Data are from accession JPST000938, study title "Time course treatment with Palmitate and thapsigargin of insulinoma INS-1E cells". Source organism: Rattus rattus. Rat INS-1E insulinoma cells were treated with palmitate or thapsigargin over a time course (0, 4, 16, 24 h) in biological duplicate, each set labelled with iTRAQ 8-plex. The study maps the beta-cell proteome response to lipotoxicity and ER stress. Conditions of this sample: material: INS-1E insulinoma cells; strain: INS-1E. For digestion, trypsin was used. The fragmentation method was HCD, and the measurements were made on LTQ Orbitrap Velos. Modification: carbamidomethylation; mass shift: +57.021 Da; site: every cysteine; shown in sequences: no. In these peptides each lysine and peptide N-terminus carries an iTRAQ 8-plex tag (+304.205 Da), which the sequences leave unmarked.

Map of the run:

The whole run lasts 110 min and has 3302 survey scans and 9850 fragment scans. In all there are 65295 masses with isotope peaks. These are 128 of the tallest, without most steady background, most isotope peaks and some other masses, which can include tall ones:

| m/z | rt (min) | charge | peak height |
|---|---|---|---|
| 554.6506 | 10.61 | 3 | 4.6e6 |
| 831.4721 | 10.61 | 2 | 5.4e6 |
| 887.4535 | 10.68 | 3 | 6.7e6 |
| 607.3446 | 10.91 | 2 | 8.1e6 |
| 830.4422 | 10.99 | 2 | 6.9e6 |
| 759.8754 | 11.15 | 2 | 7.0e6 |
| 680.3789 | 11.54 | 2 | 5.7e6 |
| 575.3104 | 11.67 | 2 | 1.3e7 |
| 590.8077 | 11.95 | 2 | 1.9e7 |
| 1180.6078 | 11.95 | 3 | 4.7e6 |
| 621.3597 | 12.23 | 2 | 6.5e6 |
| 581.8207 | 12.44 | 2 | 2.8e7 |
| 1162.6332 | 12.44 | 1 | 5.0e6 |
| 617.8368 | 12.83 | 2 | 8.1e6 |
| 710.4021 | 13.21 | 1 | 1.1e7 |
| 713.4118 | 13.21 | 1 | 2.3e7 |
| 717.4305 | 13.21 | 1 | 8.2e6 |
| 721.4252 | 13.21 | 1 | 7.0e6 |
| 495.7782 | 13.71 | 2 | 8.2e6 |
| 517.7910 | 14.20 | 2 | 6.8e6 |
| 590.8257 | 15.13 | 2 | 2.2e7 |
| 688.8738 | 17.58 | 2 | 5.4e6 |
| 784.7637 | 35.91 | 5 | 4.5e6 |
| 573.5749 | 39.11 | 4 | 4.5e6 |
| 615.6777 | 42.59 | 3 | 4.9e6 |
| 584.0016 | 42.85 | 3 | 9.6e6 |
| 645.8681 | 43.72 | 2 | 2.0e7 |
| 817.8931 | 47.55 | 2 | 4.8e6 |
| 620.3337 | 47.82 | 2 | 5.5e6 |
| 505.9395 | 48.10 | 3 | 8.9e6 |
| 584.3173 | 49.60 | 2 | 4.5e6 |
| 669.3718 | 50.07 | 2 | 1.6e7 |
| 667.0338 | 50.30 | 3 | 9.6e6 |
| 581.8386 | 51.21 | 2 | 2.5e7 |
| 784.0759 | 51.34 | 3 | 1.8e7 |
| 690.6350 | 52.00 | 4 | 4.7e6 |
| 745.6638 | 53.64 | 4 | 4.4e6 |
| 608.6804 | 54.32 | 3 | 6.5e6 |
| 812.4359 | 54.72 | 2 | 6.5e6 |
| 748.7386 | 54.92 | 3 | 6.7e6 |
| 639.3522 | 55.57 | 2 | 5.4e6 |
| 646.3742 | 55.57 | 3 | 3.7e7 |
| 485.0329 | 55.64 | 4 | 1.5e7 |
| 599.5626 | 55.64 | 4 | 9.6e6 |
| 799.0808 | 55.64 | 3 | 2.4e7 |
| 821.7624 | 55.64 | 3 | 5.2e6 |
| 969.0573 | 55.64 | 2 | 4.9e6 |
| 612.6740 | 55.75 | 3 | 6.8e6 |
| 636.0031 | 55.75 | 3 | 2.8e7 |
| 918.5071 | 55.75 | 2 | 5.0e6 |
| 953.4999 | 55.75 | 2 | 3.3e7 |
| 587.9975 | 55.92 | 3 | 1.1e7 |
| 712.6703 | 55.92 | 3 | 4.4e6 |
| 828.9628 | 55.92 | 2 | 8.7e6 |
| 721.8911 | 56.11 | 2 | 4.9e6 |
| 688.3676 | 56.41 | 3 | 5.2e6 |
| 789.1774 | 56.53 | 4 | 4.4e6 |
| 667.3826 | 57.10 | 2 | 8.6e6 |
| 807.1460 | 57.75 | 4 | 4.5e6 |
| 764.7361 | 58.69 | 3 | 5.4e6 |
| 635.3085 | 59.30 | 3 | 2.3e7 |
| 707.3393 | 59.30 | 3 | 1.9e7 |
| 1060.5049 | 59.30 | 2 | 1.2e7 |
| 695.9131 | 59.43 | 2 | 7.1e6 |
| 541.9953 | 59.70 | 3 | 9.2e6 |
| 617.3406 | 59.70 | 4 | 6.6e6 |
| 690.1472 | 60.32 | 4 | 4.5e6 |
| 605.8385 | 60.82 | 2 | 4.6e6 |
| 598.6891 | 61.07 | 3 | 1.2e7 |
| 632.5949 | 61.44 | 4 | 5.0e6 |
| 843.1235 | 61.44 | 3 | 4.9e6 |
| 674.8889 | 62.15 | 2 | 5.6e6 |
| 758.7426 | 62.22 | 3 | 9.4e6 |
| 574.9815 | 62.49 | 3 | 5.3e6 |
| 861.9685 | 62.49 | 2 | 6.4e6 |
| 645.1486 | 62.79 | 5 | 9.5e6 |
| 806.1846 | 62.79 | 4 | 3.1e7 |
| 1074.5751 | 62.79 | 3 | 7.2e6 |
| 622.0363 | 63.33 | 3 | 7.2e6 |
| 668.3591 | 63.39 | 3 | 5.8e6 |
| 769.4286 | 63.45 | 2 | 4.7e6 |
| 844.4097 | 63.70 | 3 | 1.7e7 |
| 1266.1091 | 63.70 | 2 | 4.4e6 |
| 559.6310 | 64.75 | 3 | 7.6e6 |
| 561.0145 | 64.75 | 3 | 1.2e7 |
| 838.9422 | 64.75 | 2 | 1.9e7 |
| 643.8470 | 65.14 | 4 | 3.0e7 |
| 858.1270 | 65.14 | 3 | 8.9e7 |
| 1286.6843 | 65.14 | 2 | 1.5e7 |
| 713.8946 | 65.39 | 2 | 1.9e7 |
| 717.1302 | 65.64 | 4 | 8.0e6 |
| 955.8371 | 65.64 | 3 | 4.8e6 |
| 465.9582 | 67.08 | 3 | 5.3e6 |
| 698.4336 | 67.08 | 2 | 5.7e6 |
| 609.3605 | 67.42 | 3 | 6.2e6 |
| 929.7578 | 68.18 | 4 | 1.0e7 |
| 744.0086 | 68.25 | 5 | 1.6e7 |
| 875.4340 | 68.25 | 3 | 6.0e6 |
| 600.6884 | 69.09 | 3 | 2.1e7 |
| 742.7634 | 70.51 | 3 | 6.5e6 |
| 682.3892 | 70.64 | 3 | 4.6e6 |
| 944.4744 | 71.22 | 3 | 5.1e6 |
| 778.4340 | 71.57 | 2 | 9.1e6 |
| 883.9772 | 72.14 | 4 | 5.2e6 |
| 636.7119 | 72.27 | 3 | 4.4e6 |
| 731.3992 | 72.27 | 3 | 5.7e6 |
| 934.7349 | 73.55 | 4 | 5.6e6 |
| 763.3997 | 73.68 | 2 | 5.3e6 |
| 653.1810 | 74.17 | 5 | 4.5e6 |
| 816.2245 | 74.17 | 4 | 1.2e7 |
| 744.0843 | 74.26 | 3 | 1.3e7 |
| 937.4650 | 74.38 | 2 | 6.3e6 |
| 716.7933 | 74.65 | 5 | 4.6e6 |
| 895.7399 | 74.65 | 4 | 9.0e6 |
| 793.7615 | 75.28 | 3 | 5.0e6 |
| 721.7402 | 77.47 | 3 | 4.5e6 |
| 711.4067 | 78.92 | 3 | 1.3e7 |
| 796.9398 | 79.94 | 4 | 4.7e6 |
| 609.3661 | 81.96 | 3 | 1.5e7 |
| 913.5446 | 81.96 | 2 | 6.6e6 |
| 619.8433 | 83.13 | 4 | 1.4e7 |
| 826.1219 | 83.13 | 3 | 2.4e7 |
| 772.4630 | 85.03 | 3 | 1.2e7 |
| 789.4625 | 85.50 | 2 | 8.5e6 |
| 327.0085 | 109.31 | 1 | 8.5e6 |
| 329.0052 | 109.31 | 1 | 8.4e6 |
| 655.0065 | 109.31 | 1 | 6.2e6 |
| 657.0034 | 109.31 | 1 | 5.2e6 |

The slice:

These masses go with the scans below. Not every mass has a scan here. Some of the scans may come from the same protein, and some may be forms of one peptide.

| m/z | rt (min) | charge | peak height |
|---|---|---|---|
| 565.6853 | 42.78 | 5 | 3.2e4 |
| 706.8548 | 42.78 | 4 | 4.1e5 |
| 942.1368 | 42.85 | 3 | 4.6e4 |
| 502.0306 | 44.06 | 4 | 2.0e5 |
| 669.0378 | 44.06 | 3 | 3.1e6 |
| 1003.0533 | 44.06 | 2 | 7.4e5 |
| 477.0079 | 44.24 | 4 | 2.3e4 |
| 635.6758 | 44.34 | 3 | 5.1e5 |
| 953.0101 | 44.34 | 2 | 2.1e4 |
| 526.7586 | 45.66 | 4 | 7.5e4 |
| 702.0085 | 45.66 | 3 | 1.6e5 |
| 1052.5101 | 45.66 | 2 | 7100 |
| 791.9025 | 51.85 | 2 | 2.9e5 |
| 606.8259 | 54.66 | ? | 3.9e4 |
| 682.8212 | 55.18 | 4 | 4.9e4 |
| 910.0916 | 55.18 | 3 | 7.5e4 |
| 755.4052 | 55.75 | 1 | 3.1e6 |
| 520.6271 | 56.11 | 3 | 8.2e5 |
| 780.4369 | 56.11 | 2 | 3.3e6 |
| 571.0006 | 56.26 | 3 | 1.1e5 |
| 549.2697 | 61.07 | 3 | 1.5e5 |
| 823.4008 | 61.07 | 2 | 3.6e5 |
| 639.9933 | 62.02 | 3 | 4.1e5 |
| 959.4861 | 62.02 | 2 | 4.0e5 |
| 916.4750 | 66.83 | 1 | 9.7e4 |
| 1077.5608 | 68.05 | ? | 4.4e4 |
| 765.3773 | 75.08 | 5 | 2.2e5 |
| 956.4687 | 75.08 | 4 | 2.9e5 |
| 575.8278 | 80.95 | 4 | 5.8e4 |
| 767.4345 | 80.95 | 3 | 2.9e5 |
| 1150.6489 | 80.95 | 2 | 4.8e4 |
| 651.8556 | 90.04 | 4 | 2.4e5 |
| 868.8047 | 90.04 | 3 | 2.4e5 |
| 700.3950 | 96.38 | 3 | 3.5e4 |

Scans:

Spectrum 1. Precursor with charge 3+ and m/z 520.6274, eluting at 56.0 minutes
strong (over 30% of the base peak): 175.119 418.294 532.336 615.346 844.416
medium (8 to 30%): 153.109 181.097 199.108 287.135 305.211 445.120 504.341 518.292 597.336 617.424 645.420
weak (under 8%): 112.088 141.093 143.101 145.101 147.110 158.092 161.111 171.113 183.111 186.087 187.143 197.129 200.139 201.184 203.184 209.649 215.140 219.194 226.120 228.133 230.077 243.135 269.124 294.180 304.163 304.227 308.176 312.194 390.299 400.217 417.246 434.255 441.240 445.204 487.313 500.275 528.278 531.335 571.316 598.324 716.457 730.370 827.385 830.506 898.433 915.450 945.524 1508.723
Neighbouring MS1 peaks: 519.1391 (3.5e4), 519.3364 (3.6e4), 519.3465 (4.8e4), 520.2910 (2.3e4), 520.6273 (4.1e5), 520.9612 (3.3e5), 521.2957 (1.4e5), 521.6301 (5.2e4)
Labelled peaks:
175.119	y1 +R
304.163	y2 +E
417.246	y3 +I
518.292	y4 +T
615.346	y5 +P
308.176	y5(2+)
730.370	y6 +D
844.416	y7 +N
915.450	y8 +A
418.294	b1 +L
532.336	b2 +N
645.420	b3 +L
716.457	b4 +A
830.506	b5 +N
945.524	b6 +D
158.092	y1-17
287.135	y2-17
400.217	y3-17
500.275	y4-18
597.336	y5-18
598.324	y5-17
827.385	y7-17
898.433	y8-17
390.299	a1
504.341	a2
617.424	a3
171.113	internal-PT-28
181.097	internal-PT-18
186.087	internal-AN
187.143	internal-TI-28
197.129	internal-TI-18
199.108	internal-PT
200.139	internal-NL-28
215.140	internal-TI
228.133	internal-NL
230.077	internal-ND
243.135	internal-IE
294.180	internal-PTI-18
312.194	internal-PTI
441.240	internal-PTIE
112.088	imm. R-17
305.211	tag ion
Candidates, best first: {"LNLANDPTIER": 0.99}
Source protein: V-type proton ATPase subunit B, brain isoform (Atp6v1b2, P62815, Rattus norvegicus)

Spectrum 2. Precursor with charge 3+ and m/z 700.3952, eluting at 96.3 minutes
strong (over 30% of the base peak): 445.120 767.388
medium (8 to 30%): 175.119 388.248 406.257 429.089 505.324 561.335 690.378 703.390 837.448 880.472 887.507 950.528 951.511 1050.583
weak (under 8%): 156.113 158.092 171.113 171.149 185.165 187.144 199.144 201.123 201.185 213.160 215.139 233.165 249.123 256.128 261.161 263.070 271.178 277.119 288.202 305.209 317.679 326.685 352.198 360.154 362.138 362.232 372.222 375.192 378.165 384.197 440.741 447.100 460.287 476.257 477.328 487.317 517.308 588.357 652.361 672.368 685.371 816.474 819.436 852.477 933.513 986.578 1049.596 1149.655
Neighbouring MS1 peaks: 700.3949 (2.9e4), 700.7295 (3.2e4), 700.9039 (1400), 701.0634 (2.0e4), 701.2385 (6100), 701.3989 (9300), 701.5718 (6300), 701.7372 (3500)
Labelled peaks:
175.119	y1 +R
288.202	y2 +L
460.287	y4 +AT
561.335	y5 +T
690.378	y6 +E
837.448	y7 +F
950.528	y8 +L
1049.596	y9 +V
406.257	b1 +T
505.324	b2 +V
652.361	b3 +M[+15.9949]
767.388	b4 +D
880.472	b5 +L
951.511	b6 +A
1050.583	b7 +V
1149.655	b8 +V
158.092	y1-17
271.178	y2-17
372.222	y3-17
672.368	y6-18
819.436	y7-18
487.317	b2-18
588.357	b3-64
703.390	b4-64
816.474	b5-64
887.507	b6-64
986.578	b7-64
477.328	a2
852.477	a5
171.113	internal-AV
171.149	internal-VV-28
185.165	internal-VL-28
187.144	internal-TL-28
199.144	internal-VV
213.160	internal-VL
215.139	internal-TL
233.165	internal-LF-28
249.123	internal-FE-28
261.161	internal-LF
263.070	internal-M[+15.9949]D
277.119	internal-FE
360.154	internal-FET-18
362.138	internal-VM[+15.9949]D
378.165	internal-FET
305.209	tag ion
Candidates, best first: {"TVM[+15.9949]DLAVVLFETATLR": 0.99}
Source protein: Endoplasmin (Hsp90b1, Q66HD0, Rattus norvegicus)

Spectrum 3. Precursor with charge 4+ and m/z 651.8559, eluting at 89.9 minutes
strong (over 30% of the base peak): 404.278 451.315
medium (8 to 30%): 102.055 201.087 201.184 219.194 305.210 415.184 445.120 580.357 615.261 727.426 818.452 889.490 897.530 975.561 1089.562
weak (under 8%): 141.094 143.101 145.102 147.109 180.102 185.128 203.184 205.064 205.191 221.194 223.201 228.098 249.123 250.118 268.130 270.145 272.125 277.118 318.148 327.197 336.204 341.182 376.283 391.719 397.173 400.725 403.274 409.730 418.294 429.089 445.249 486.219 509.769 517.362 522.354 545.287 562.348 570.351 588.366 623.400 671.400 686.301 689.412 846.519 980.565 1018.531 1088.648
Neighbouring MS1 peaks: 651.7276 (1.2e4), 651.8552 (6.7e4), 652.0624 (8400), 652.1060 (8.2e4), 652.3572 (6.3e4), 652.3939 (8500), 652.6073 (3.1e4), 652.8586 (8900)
Labelled peaks:
451.315	y1 +K
580.357	y2 +E
727.426	y3 +F
897.530	y5 +GL
404.278	b1 +V
588.366	b3 +PS
689.412	b4 +T
818.452	b5 +E
889.490	b6 +A
1018.531	b7 +E
1089.562	b8 +A
562.348	y2-18
980.565	y6-64
570.351	b3-18
671.400	b4-18
376.283	a1
185.128	internal-AL
201.087	internal-EA
205.064	internal-M[+15.9949]G
249.123	internal-FE-28
272.125	internal-AEA
277.118	internal-FE
318.148	internal-LM[+15.9949]G
415.184	internal-PSTE
486.219	internal-PSTEA
615.261	internal-PSTEAE
102.055	imm. E
305.210	tag ion
Candidates, best first: {"VPSTEAEALASSLM[+15.9949]GLFEK": 0.99}
Source protein: Rab GDP dissociation inhibitor beta (Gdi2, P50399, Rattus norvegicus)

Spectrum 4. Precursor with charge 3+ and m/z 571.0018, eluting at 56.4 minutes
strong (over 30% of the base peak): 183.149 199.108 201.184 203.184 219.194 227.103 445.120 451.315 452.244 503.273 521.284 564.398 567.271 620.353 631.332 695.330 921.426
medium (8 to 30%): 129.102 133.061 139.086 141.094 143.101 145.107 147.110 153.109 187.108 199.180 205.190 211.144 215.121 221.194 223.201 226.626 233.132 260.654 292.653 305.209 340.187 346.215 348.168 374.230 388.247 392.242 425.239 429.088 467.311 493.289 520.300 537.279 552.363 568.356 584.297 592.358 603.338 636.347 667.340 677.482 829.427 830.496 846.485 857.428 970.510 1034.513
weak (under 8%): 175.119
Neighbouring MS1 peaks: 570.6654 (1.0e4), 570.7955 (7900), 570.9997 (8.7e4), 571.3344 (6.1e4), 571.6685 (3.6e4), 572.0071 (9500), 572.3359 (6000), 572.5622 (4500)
Labelled peaks:
451.315	y1 +K
564.398	y2 +L
677.482	y3 +I
452.244	b1 +M[+15.9949]
567.271	b2 +D
695.330	b3 +Q
921.426	b5 +PE
1034.513	b6 +L
503.273	b2-64
631.332	b3-64
857.428	b5-64
970.510	b6-64
667.340	a3
340.187	internal-PEL
305.209	tag ion
Candidates, best first: {"M[+15.9949]DQPELILK": 0.99}
Source protein: tRNA 4-demethylwyosine synthase (AdoMet-dependent) (Tyw1, A0ABZ3NNP0, Rattus norvegicus)

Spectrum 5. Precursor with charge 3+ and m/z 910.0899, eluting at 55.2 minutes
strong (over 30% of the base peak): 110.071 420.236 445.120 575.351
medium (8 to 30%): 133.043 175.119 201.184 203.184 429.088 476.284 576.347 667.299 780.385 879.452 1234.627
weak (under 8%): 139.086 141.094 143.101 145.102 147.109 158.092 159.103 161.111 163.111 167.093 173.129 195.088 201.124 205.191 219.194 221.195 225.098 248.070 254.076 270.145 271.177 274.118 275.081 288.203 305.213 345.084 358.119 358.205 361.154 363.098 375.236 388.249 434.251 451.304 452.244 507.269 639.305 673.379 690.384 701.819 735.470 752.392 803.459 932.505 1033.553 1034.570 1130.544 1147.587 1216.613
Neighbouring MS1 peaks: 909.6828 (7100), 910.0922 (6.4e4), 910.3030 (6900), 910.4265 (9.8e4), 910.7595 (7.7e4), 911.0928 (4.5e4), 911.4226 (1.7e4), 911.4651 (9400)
Labelled peaks:
175.119	y1 +R
288.203	y2 +L
375.236	y3 +S
476.284	y4 +T
575.351	y5 +V
690.384	y6 +D
803.459	y7 +I
932.505	y8 +E
1033.553	y9 +T
1147.587	y10 +N
1234.627	y11 +S
420.236	b1 +N[+0.9840]
507.269	b2 +S
667.299	b3 +C
780.385	b4 +I
879.452	b5 +V
158.092	y1-17
271.177	y2-17
358.205	y3-17
1216.613	y11-18
639.305	a3
752.392	a4
167.093	internal-GH-28
173.129	internal-VT-28
195.088	internal-GH
201.124	internal-VT
225.098	internal-HS
248.070	internal-SC
274.118	internal-CI
275.081	internal-CN
361.154	internal-SCI
110.071	imm. H
133.043	imm. C(cam)
305.213	tag ion
576.347	y5 13C
1034.570	y9 13C
Candidates, best first: {"N[+0.9840]SCIVCNM[+15.9949]GHSNTEIDVTSLR": 0.90}
Source protein: Adenosylhomocysteinase-like 1 (Ahcyl1, A0A8L2UQN5, Rattus norvegicus)

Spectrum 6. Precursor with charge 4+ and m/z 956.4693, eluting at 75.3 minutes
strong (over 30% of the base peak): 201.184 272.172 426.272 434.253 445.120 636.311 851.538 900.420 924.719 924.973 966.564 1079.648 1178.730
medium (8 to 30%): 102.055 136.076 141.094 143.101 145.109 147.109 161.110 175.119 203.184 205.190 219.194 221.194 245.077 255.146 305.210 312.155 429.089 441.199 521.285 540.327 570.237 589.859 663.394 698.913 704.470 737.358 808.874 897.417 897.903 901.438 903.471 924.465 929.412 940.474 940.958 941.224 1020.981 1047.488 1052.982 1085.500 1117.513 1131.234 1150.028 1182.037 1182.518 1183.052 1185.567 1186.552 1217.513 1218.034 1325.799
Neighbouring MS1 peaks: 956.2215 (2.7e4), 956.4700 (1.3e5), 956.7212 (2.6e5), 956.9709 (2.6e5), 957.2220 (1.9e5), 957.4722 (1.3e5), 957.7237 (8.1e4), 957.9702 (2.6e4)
Labelled peaks:
175.119	y1 +R
272.172	y2 +P
704.470	y3 +K
851.538	y4 +F
426.272	y4(2+)
966.564	y5 +D
1079.648	y6 +I
540.327	y6(2+)
589.859	y7(2+) +V
663.394	y8(2+) +F
698.913	y9(2+) +A
434.253	b1 +E
521.285	b2 +S
636.311	b3 +D
737.358	b4 +T
900.420	b5 +Y
1047.488	b6 +F
929.412	b12(2+)
255.146	y2-17
940.474	precursor-64(4+)
245.077	internal-DE
312.155	internal-PVD
441.199	internal-PVDE
570.237	internal-PVDEE
102.055	imm. E
136.076	imm. Y
305.210	tag ion
901.438	b5 13C
Candidates, best first: {"ESDTYFCM[+15.9949]SM[+15.9949]RLPVDEEAFVIDFKPR": 0.99}
Source protein: Peptidylglycine alpha-amidating monooxygenase (Pam, P14925, Rattus norvegicus)

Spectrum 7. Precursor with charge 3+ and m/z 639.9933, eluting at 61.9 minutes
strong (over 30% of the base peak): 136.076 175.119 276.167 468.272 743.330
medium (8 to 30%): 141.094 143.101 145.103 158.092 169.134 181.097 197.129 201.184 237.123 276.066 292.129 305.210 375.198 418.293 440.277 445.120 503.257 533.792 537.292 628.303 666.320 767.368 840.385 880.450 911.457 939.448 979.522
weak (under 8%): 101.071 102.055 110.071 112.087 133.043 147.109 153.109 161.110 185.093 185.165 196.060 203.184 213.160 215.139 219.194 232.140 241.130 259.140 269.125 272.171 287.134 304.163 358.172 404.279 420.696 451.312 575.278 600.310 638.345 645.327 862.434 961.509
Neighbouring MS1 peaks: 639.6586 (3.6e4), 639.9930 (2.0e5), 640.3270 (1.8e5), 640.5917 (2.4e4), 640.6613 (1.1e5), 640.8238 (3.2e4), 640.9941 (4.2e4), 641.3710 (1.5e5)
Labelled peaks:
175.119	y1 +R
304.163	y2 +E
375.198	y3 +A
503.257	y4 +Q
666.320	y5 +Y
767.368	y6 +T
880.450	y7 +L
979.522	y8 +V
468.272	b1 +Y
628.303	b2 +C
743.330	b3 +D
840.385	b4 +P
939.448	b5 +V
158.092	y1-17
287.134	y2-17
358.172	y3-17
862.434	y7-18
961.509	y8-18
440.277	a1
600.310	a2
911.457	a5
169.134	internal-PV-28
185.165	internal-VL-28
197.129	internal-PV
213.160	internal-VL
215.139	internal-LT
276.066	internal-CD
292.129	internal-YQ
101.071	imm. Q
102.055	imm. E
112.087	imm. R-17
133.043	imm. C(cam)
136.076	imm. Y
305.210	tag ion
Candidates, best first: {"YCDPVVLTYQAER": 0.99}
Source protein: CCR4-NOT transcription complex, subunit 1 (Cnot1, G3V7M0, Rattus norvegicus)

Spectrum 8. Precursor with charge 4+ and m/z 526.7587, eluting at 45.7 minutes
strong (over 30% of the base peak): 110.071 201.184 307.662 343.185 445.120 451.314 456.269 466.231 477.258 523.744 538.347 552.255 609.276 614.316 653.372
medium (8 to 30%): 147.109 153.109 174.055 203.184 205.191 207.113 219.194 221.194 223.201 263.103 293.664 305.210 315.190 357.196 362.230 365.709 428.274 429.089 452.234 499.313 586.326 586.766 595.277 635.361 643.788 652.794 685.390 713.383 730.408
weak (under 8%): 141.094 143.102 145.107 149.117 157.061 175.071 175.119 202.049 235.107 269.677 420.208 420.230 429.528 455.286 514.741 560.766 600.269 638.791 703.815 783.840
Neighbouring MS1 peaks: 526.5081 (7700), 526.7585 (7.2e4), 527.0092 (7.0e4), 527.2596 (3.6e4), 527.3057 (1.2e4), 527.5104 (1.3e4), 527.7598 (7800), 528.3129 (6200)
Labelled peaks:
451.314	y1 +K
538.347	y2 +S
269.677	y2(2+)
653.372	y3 +D
362.230	b1 +G
477.258	b2 +D
614.316	b3 +H
307.662	b3(2+)
713.383	b4 +V
357.196	b4(2+)
466.231	b5(2+) +W[+31.9898]
523.744	b6(2+) +D
552.255	b7(2+) +G
609.276	b8(2+) +N
652.794	b9(2+) +S
783.840	b11(2+) +FD
635.361	y3-18
514.741	b6-18(2+)
600.269	b8-18(2+)
643.788	b9-18(2+)
586.326	a3
685.390	a4
207.113	internal-SF-28
235.107	internal-SF
263.103	internal-FD
110.071	imm. H
305.210	tag ion
Candidates, best first: {"GDHVW[+31.9898]DGNSFDSK": 0.90}
Source protein: Peptidylglycine alpha-amidating monooxygenase (Pam, P14925, Rattus norvegicus)

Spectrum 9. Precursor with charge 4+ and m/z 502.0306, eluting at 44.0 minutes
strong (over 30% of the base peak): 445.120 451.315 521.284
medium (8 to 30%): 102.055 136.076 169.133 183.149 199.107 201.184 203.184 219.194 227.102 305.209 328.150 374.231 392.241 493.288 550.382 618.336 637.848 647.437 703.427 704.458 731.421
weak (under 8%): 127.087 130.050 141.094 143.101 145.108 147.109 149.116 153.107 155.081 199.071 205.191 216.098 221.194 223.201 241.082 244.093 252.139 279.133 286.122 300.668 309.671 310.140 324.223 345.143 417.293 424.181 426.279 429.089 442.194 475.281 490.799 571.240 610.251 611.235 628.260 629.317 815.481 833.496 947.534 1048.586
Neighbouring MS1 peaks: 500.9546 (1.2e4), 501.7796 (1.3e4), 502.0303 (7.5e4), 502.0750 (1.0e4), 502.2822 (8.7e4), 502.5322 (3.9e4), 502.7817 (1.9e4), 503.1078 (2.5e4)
Labelled peaks:
451.315	y1 +K
550.382	y2 +V
647.437	y3 +P
324.223	y3(2+)
704.458	y4 +G
833.496	y5 +E
947.534	y6 +N
1048.586	y7 +T
637.848	y9(2+) +PE
392.241	b1 +S
521.284	b2 +E
618.336	b3 +P
731.421	b4 +I
815.481	y5-18
493.288	a2
703.427	a4
127.087	internal-GP-28
155.081	internal-GP
199.107	internal-EP-28
216.098	internal-TN
227.102	internal-EP
244.093	internal-NE
310.140	internal-PET-18
328.150	internal-PET
345.143	internal-ETN
442.194	internal-PETN
571.240	internal-PETNE
628.260	internal-PETNEG
102.055	imm. E
305.209	tag ion
Candidates, best first: {"SEPIPETNEGPVK": 0.99}
Source protein: Protein disulfide-isomerase A3 (Pdia3, P11598, Rattus norvegicus)

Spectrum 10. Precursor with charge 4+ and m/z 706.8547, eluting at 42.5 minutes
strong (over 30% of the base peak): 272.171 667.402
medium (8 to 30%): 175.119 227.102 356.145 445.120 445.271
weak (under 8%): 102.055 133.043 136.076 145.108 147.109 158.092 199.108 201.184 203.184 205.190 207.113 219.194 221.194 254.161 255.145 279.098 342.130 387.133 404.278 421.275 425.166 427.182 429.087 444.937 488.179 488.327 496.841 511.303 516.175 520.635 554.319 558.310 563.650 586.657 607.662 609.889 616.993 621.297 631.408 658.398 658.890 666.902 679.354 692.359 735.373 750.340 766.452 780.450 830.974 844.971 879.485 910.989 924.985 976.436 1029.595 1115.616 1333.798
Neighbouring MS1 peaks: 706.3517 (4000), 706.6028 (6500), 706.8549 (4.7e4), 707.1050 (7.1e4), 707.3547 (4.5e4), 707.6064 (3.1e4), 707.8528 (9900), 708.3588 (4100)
Labelled peaks:
175.119	y1 +R
272.171	y2 +P
621.297	y5 +AYD
750.340	y6 +E
976.436	y8 +PE
404.278	b1 +V
496.841	b3(2+) +RK
609.889	b5(2+) +PE
1333.798	b6 +D
667.402	b6(2+)
445.271	b6(3+)
780.450	b8(2+) +PE
520.635	b8(3+)
844.971	b9(2+) +E
563.650	b9(3+)
924.985	b10(2+) +C
616.993	b10(3+)
692.359	b12(3+) +PE
735.373	b13(3+) +E
158.092	y1-17
254.161	y2-18
255.145	y2-17
488.327	b3-17(2+)
658.398	b6-18(2+)
658.890	b6-17(2+)
199.108	internal-PE-28
227.102	internal-PE
279.098	internal-YD
342.130	internal-PED
356.145	internal-PEE
387.133	internal-ECP
427.182	internal-PEEA
516.175	internal-PEEC
102.055	imm. E
133.043	imm. C(cam)
136.076	imm. Y
Candidates, best first: {"VRKPEDPEECPEEAYDPR": 0.95}
Source protein: NEFA-interacting nuclear protein NIP30 (Psme3ip1, Q6AY90, Rattus norvegicus)

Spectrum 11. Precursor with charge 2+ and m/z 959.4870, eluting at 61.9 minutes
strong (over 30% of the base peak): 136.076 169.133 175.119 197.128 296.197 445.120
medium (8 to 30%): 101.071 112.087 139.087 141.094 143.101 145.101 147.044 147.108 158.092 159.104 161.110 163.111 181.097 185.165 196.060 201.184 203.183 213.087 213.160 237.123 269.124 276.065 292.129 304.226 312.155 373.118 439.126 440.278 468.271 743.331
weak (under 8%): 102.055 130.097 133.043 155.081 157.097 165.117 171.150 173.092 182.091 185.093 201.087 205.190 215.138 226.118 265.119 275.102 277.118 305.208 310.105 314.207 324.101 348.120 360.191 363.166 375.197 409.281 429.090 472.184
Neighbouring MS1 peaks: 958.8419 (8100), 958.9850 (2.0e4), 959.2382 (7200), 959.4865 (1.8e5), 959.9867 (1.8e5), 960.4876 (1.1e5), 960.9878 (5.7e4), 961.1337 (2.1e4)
The same neutral mass as scan 7, in a different charge state and at about the same time. Shared peaks include that scan's b1, b3, y1 and y3.
Labelled peaks:
175.119	y1 +R
375.197	y3 +AE
468.271	b1 +Y
743.331	b3 +CD
158.092	y1-17
440.278	a1
296.197	internal-PVV
312.155	internal-DPV
314.207	internal-VLT
363.166	internal-YQA
373.118	internal-CDP
409.281	internal-PVVL
472.184	internal-CDPV
101.071	imm. Q
102.055	imm. E
112.087	imm. R-17
133.043	imm. C(cam)
136.076	imm. Y
305.208	tag ion
Candidates, best first: {"YCDPVVLTYQAER": 0.90}
Source protein: CCR4-NOT transcription complex, subunit 1 (Cnot1, G3V7M0, Rattus norvegicus)

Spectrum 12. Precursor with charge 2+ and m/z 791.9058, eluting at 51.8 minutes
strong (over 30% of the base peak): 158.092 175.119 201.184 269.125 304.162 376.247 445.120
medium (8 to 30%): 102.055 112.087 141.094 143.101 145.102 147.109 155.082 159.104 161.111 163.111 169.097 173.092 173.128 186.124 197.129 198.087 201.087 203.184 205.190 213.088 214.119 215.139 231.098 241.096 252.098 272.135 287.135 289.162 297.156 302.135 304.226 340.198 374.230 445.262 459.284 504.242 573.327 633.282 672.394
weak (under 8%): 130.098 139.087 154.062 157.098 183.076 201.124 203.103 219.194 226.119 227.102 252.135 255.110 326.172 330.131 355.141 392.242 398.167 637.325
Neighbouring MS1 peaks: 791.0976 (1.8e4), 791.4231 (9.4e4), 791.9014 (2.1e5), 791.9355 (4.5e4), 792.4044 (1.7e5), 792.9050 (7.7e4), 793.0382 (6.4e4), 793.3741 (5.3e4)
Labelled peaks:
175.119	y1 +R
304.162	y2 +E
504.242	y4 +AE
633.282	y5 +E
376.247	b1 +A
637.325	b3 +M[+15.9949]N
158.092	y1-17
287.135	y2-17
459.284	b2-64
573.327	b3-64
672.394	b4-64
302.135	internal-TEA
330.131	internal-EAE
102.055	imm. E
112.087	imm. R-17
Candidates, best first: {"AM[+15.9949]NVLTEAEER": 0.99}
Source protein: Structural maintenance of chromosomes protein (Smc2, D4A5Q2, Rattus norvegicus)

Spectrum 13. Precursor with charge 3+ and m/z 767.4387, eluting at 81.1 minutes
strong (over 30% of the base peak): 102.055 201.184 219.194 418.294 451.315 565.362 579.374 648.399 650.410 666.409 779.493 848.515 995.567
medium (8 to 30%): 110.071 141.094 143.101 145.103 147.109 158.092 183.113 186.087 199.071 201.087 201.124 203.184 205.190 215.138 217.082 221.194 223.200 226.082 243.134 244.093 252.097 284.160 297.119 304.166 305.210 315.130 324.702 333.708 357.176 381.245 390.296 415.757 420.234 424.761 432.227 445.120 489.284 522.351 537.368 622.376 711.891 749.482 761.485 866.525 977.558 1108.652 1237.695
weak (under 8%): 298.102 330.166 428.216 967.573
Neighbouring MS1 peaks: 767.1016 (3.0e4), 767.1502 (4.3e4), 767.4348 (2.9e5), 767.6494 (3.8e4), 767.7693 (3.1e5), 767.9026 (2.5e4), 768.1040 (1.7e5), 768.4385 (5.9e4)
Labelled peaks:
451.315	y1 +K
522.351	y2 +A
579.374	y3 +G
650.410	y4 +A
749.482	y5 +V
418.294	b1 +L
565.362	b2 +F
666.409	b3 +T
779.493	b4 +L
866.525	b5 +S
995.567	b6 +E
1108.652	b7 +L
1237.695	b8 +E
648.399	b3-18
761.485	b4-18
848.515	b5-18
977.558	b6-18
390.296	a1
537.368	a2
967.573	a6
158.092	internal-NA-28
183.113	internal-LS-18
186.087	internal-NA
199.071	internal-SE-18
201.087	internal-AE
201.124	internal-LS
215.138	internal-TL
217.082	internal-SE
226.082	internal-EN-18
243.134	internal-EL
244.093	internal-EN
297.119	internal-ENA-18
315.130	internal-ENA
330.166	internal-LSE
357.176	internal-LEN
428.216	internal-LENA
102.055	imm. E
305.210	tag ion
Candidates, best first: {"LFTLSELENAEVAGAK": 0.99}
Source protein: non-specific serine/threonine protein kinase (Cdc42bpg, D3Z837, Rattus norvegicus)

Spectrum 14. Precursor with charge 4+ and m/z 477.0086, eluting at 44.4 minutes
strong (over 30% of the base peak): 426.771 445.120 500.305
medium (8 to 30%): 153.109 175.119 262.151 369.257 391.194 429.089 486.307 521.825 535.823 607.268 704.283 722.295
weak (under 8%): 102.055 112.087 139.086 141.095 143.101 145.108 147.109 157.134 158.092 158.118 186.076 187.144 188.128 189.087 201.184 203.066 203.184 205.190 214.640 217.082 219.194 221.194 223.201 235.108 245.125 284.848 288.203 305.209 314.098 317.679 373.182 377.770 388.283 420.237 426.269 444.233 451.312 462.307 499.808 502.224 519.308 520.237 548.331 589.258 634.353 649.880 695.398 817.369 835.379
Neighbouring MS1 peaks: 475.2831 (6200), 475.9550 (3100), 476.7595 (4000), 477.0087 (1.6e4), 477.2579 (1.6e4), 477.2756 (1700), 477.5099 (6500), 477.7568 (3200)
Labelled peaks:
175.119	y1 +R
262.151	y2 +S
391.194	y3 +E
520.237	y4 +E
607.268	y5 +S
722.295	y6 +D
835.379	y7 +L
369.257	b1(2+) +K
426.771	b2(2+) +D
500.305	b3(2+) +F
535.823	b4(2+) +A
649.880	b6(2+) +LD
158.092	y1-17
245.125	y2-17
373.182	y3-18
502.224	y4-18
589.258	y5-18
704.283	y6-18
817.369	y7-18
189.087	internal-SE-28
203.066	internal-DS
217.082	internal-SE
102.055	imm. E
112.087	imm. R-17
305.209	tag ion
Candidates, best first: {"KDFALDSEESR": 0.99}
Source protein: CCR4-NOT transcription complex, subunit 1 (Cnot1, G3V7M0, Rattus norvegicus)

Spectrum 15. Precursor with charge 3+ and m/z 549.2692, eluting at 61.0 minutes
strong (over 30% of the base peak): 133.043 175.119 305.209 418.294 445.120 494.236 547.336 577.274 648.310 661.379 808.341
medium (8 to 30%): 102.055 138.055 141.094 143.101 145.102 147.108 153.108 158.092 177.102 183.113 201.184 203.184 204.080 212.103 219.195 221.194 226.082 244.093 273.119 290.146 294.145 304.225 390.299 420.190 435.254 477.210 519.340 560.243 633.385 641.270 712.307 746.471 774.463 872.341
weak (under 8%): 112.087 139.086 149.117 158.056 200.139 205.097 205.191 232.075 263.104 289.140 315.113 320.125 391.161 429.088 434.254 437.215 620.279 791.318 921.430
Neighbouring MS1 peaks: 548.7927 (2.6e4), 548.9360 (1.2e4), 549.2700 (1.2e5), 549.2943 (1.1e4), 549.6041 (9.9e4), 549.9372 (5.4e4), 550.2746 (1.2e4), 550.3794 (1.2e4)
Labelled peaks:
175.119	y1 +R
290.146	y2 +D
437.215	y3 +F
494.236	y4 +G
641.270	y5 +M[+15.9949]
712.307	y6 +A
872.341	y7 +C
418.294	b1 +I
547.336	b2 +E
661.379	b3 +N
774.463	b4 +L
158.092	y1-17
273.119	y2-17
420.190	y3-17
477.210	y4-17
577.274	y5-64
648.310	y6-64
808.341	y7-64
921.430	y8-64
390.299	a1
519.340	a2
633.385	a3
746.471	a4
177.102	internal-GF-28
204.080	internal-CA-28
205.097	internal-GF
226.082	internal-EN-18
232.075	internal-CA
244.093	internal-EN
263.104	internal-FD
320.125	internal-GFD
102.055	imm. E
112.087	imm. R-17
133.043	imm. C(cam)
305.209	tag ion
Candidates, best first: {"IENLCAM[+15.9949]GFDR": 0.99}
Source protein: Ubiquitin-conjugating enzyme E2 K (Ube2k, A0A8I6A356, Rattus norvegicus)

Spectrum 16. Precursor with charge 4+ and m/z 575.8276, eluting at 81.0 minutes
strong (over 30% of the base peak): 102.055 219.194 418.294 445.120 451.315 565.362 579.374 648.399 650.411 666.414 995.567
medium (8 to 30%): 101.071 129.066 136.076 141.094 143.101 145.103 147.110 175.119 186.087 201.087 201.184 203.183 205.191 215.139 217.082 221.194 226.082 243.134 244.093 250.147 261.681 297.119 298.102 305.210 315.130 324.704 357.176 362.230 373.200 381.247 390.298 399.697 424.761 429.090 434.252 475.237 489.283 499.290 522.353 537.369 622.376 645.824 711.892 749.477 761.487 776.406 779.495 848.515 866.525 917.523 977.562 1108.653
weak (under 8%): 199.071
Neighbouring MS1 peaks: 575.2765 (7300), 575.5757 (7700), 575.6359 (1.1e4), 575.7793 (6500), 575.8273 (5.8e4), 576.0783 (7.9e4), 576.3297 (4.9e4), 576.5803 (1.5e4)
Same neutral mass as scan 13, in a different charge state and at about the same time. The peaks in common include that scan's b5, b6, b7, y1, y2, y3, y4 and y5.
Labelled peaks:
451.315	y1 +K
522.353	y2 +A
261.681	y2(2+)
579.374	y3 +G
650.411	y4 +A
749.477	y5 +V
418.294	b1 +L
565.362	b2 +F
666.414	b3 +T
779.495	b4 +L
866.525	b5 +S
995.567	b6 +E
1108.653	b7 +L
648.399	b3-18
761.487	b4-18
848.515	b5-18
977.562	b6-18
390.298	a1
537.369	a2
101.071	internal-AG-28
129.066	internal-AG
186.087	internal-NA
199.071	internal-SE-18
201.087	internal-AE
215.139	internal-TL
217.082	internal-SE
226.082	internal-EN-18
243.134	internal-EL
244.093	internal-EN
297.119	internal-ENA-18
315.130	internal-ENA
357.176	internal-LEN
102.055	imm. E
305.210	tag ion
Candidates, best first: {"LFTLSELENAEVAGAK": 0.99}
Source protein: non-specific serine/threonine protein kinase (Cdc42bpg, D3Z837, Rattus norvegicus)

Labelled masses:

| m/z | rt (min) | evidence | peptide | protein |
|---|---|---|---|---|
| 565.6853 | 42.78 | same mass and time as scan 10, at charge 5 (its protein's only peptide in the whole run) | VRKPEDPEECPEEAYDPR | Psme3ip1 (rests on one peptide) |
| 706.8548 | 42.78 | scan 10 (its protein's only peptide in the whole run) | VRKPEDPEECPEEAYDPR | Psme3ip1 (rests on one peptide) |
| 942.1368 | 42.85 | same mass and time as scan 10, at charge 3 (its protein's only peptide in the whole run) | VRKPEDPEECPEEAYDPR | Psme3ip1 (rests on one peptide) |
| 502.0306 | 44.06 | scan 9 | SEPIPETNEGPVK | Pdia3 |
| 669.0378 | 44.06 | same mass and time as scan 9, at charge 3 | SEPIPETNEGPVK | Pdia3 |
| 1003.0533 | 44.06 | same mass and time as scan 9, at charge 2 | SEPIPETNEGPVK | Pdia3 |
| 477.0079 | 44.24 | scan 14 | KDFALDSEESR | Cnot1 |
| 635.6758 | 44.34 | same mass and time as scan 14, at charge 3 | KDFALDSEESR | Cnot1 |
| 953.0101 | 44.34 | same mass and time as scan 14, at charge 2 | KDFALDSEESR | Cnot1 |
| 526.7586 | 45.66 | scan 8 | GDHVW[+31.9898]DGNSFDSK | Pam |
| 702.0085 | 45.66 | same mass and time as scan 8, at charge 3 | GDHVW[+31.9898]DGNSFDSK | Pam |
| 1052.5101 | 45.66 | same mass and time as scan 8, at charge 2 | GDHVW[+31.9898]DGNSFDSK | Pam |
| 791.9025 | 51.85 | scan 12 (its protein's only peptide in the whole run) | AM[+15.9949]NVLTEAEER | Smc2 (rests on one peptide) |
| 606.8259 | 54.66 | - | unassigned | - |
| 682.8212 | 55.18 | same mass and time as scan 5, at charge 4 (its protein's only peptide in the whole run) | N[+0.9840]SCIVCNM[+15.9949]GHSNTEIDVTSLR | Ahcyl1 (rests on one peptide) |
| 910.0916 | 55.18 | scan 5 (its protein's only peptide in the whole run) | N[+0.9840]SCIVCNM[+15.9949]GHSNTEIDVTSLR | Ahcyl1 (rests on one peptide) |
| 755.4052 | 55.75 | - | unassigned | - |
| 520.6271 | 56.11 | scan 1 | LNLANDPTIER | Atp6v1b2 |
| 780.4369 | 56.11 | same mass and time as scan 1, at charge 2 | LNLANDPTIER | Atp6v1b2 |
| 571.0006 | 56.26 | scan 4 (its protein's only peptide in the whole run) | M[+15.9949]DQPELILK | Tyw1 (rests on one peptide) |
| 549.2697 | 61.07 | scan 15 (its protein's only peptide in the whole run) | IENLCAM[+15.9949]GFDR | Ube2k (rests on one peptide) |
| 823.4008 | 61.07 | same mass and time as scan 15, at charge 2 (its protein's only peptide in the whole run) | IENLCAM[+15.9949]GFDR | Ube2k (rests on one peptide) |
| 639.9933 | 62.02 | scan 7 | YCDPVVLTYQAER | Cnot1 |
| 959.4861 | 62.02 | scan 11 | YCDPVVLTYQAER | Cnot1 |
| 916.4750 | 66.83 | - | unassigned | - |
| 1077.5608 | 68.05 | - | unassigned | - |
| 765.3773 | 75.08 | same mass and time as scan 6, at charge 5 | ESDTYFCM[+15.9949]SM[+15.9949]RLPVDEEAFVIDFKPR | Pam |
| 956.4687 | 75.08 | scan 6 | ESDTYFCM[+15.9949]SM[+15.9949]RLPVDEEAFVIDFKPR | Pam |
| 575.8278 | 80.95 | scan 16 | LFTLSELENAEVAGAK | Cdc42bpg |
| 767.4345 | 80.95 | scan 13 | LFTLSELENAEVAGAK | Cdc42bpg |
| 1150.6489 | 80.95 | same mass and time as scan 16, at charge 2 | LFTLSELENAEVAGAK | Cdc42bpg |
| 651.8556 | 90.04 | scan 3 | VPSTEAEALASSLM[+15.9949]GLFEK | Gdi2 |
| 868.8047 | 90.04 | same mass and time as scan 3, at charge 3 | VPSTEAEALASSLM[+15.9949]GLFEK | Gdi2 |
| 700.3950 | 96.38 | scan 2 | TVM[+15.9949]DLAVVLFETATLR | Hsp90b1 |

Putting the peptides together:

- Scans 6 and 8: 2 peptides of Peptidylglycine alpha-amidating monooxygenase (Pam, P14925, Rattus norvegicus). These scans cover residues 75-100 and 534-546 of its 976 residues.
- Scans 7, 11 and 14: 2 peptides of CCR4-NOT transcription complex, subunit 1 (Cnot1, G3V7M0, Rattus norvegicus). These scans cover residues 1426-1436 and 1540-1552 of its 2376 residues.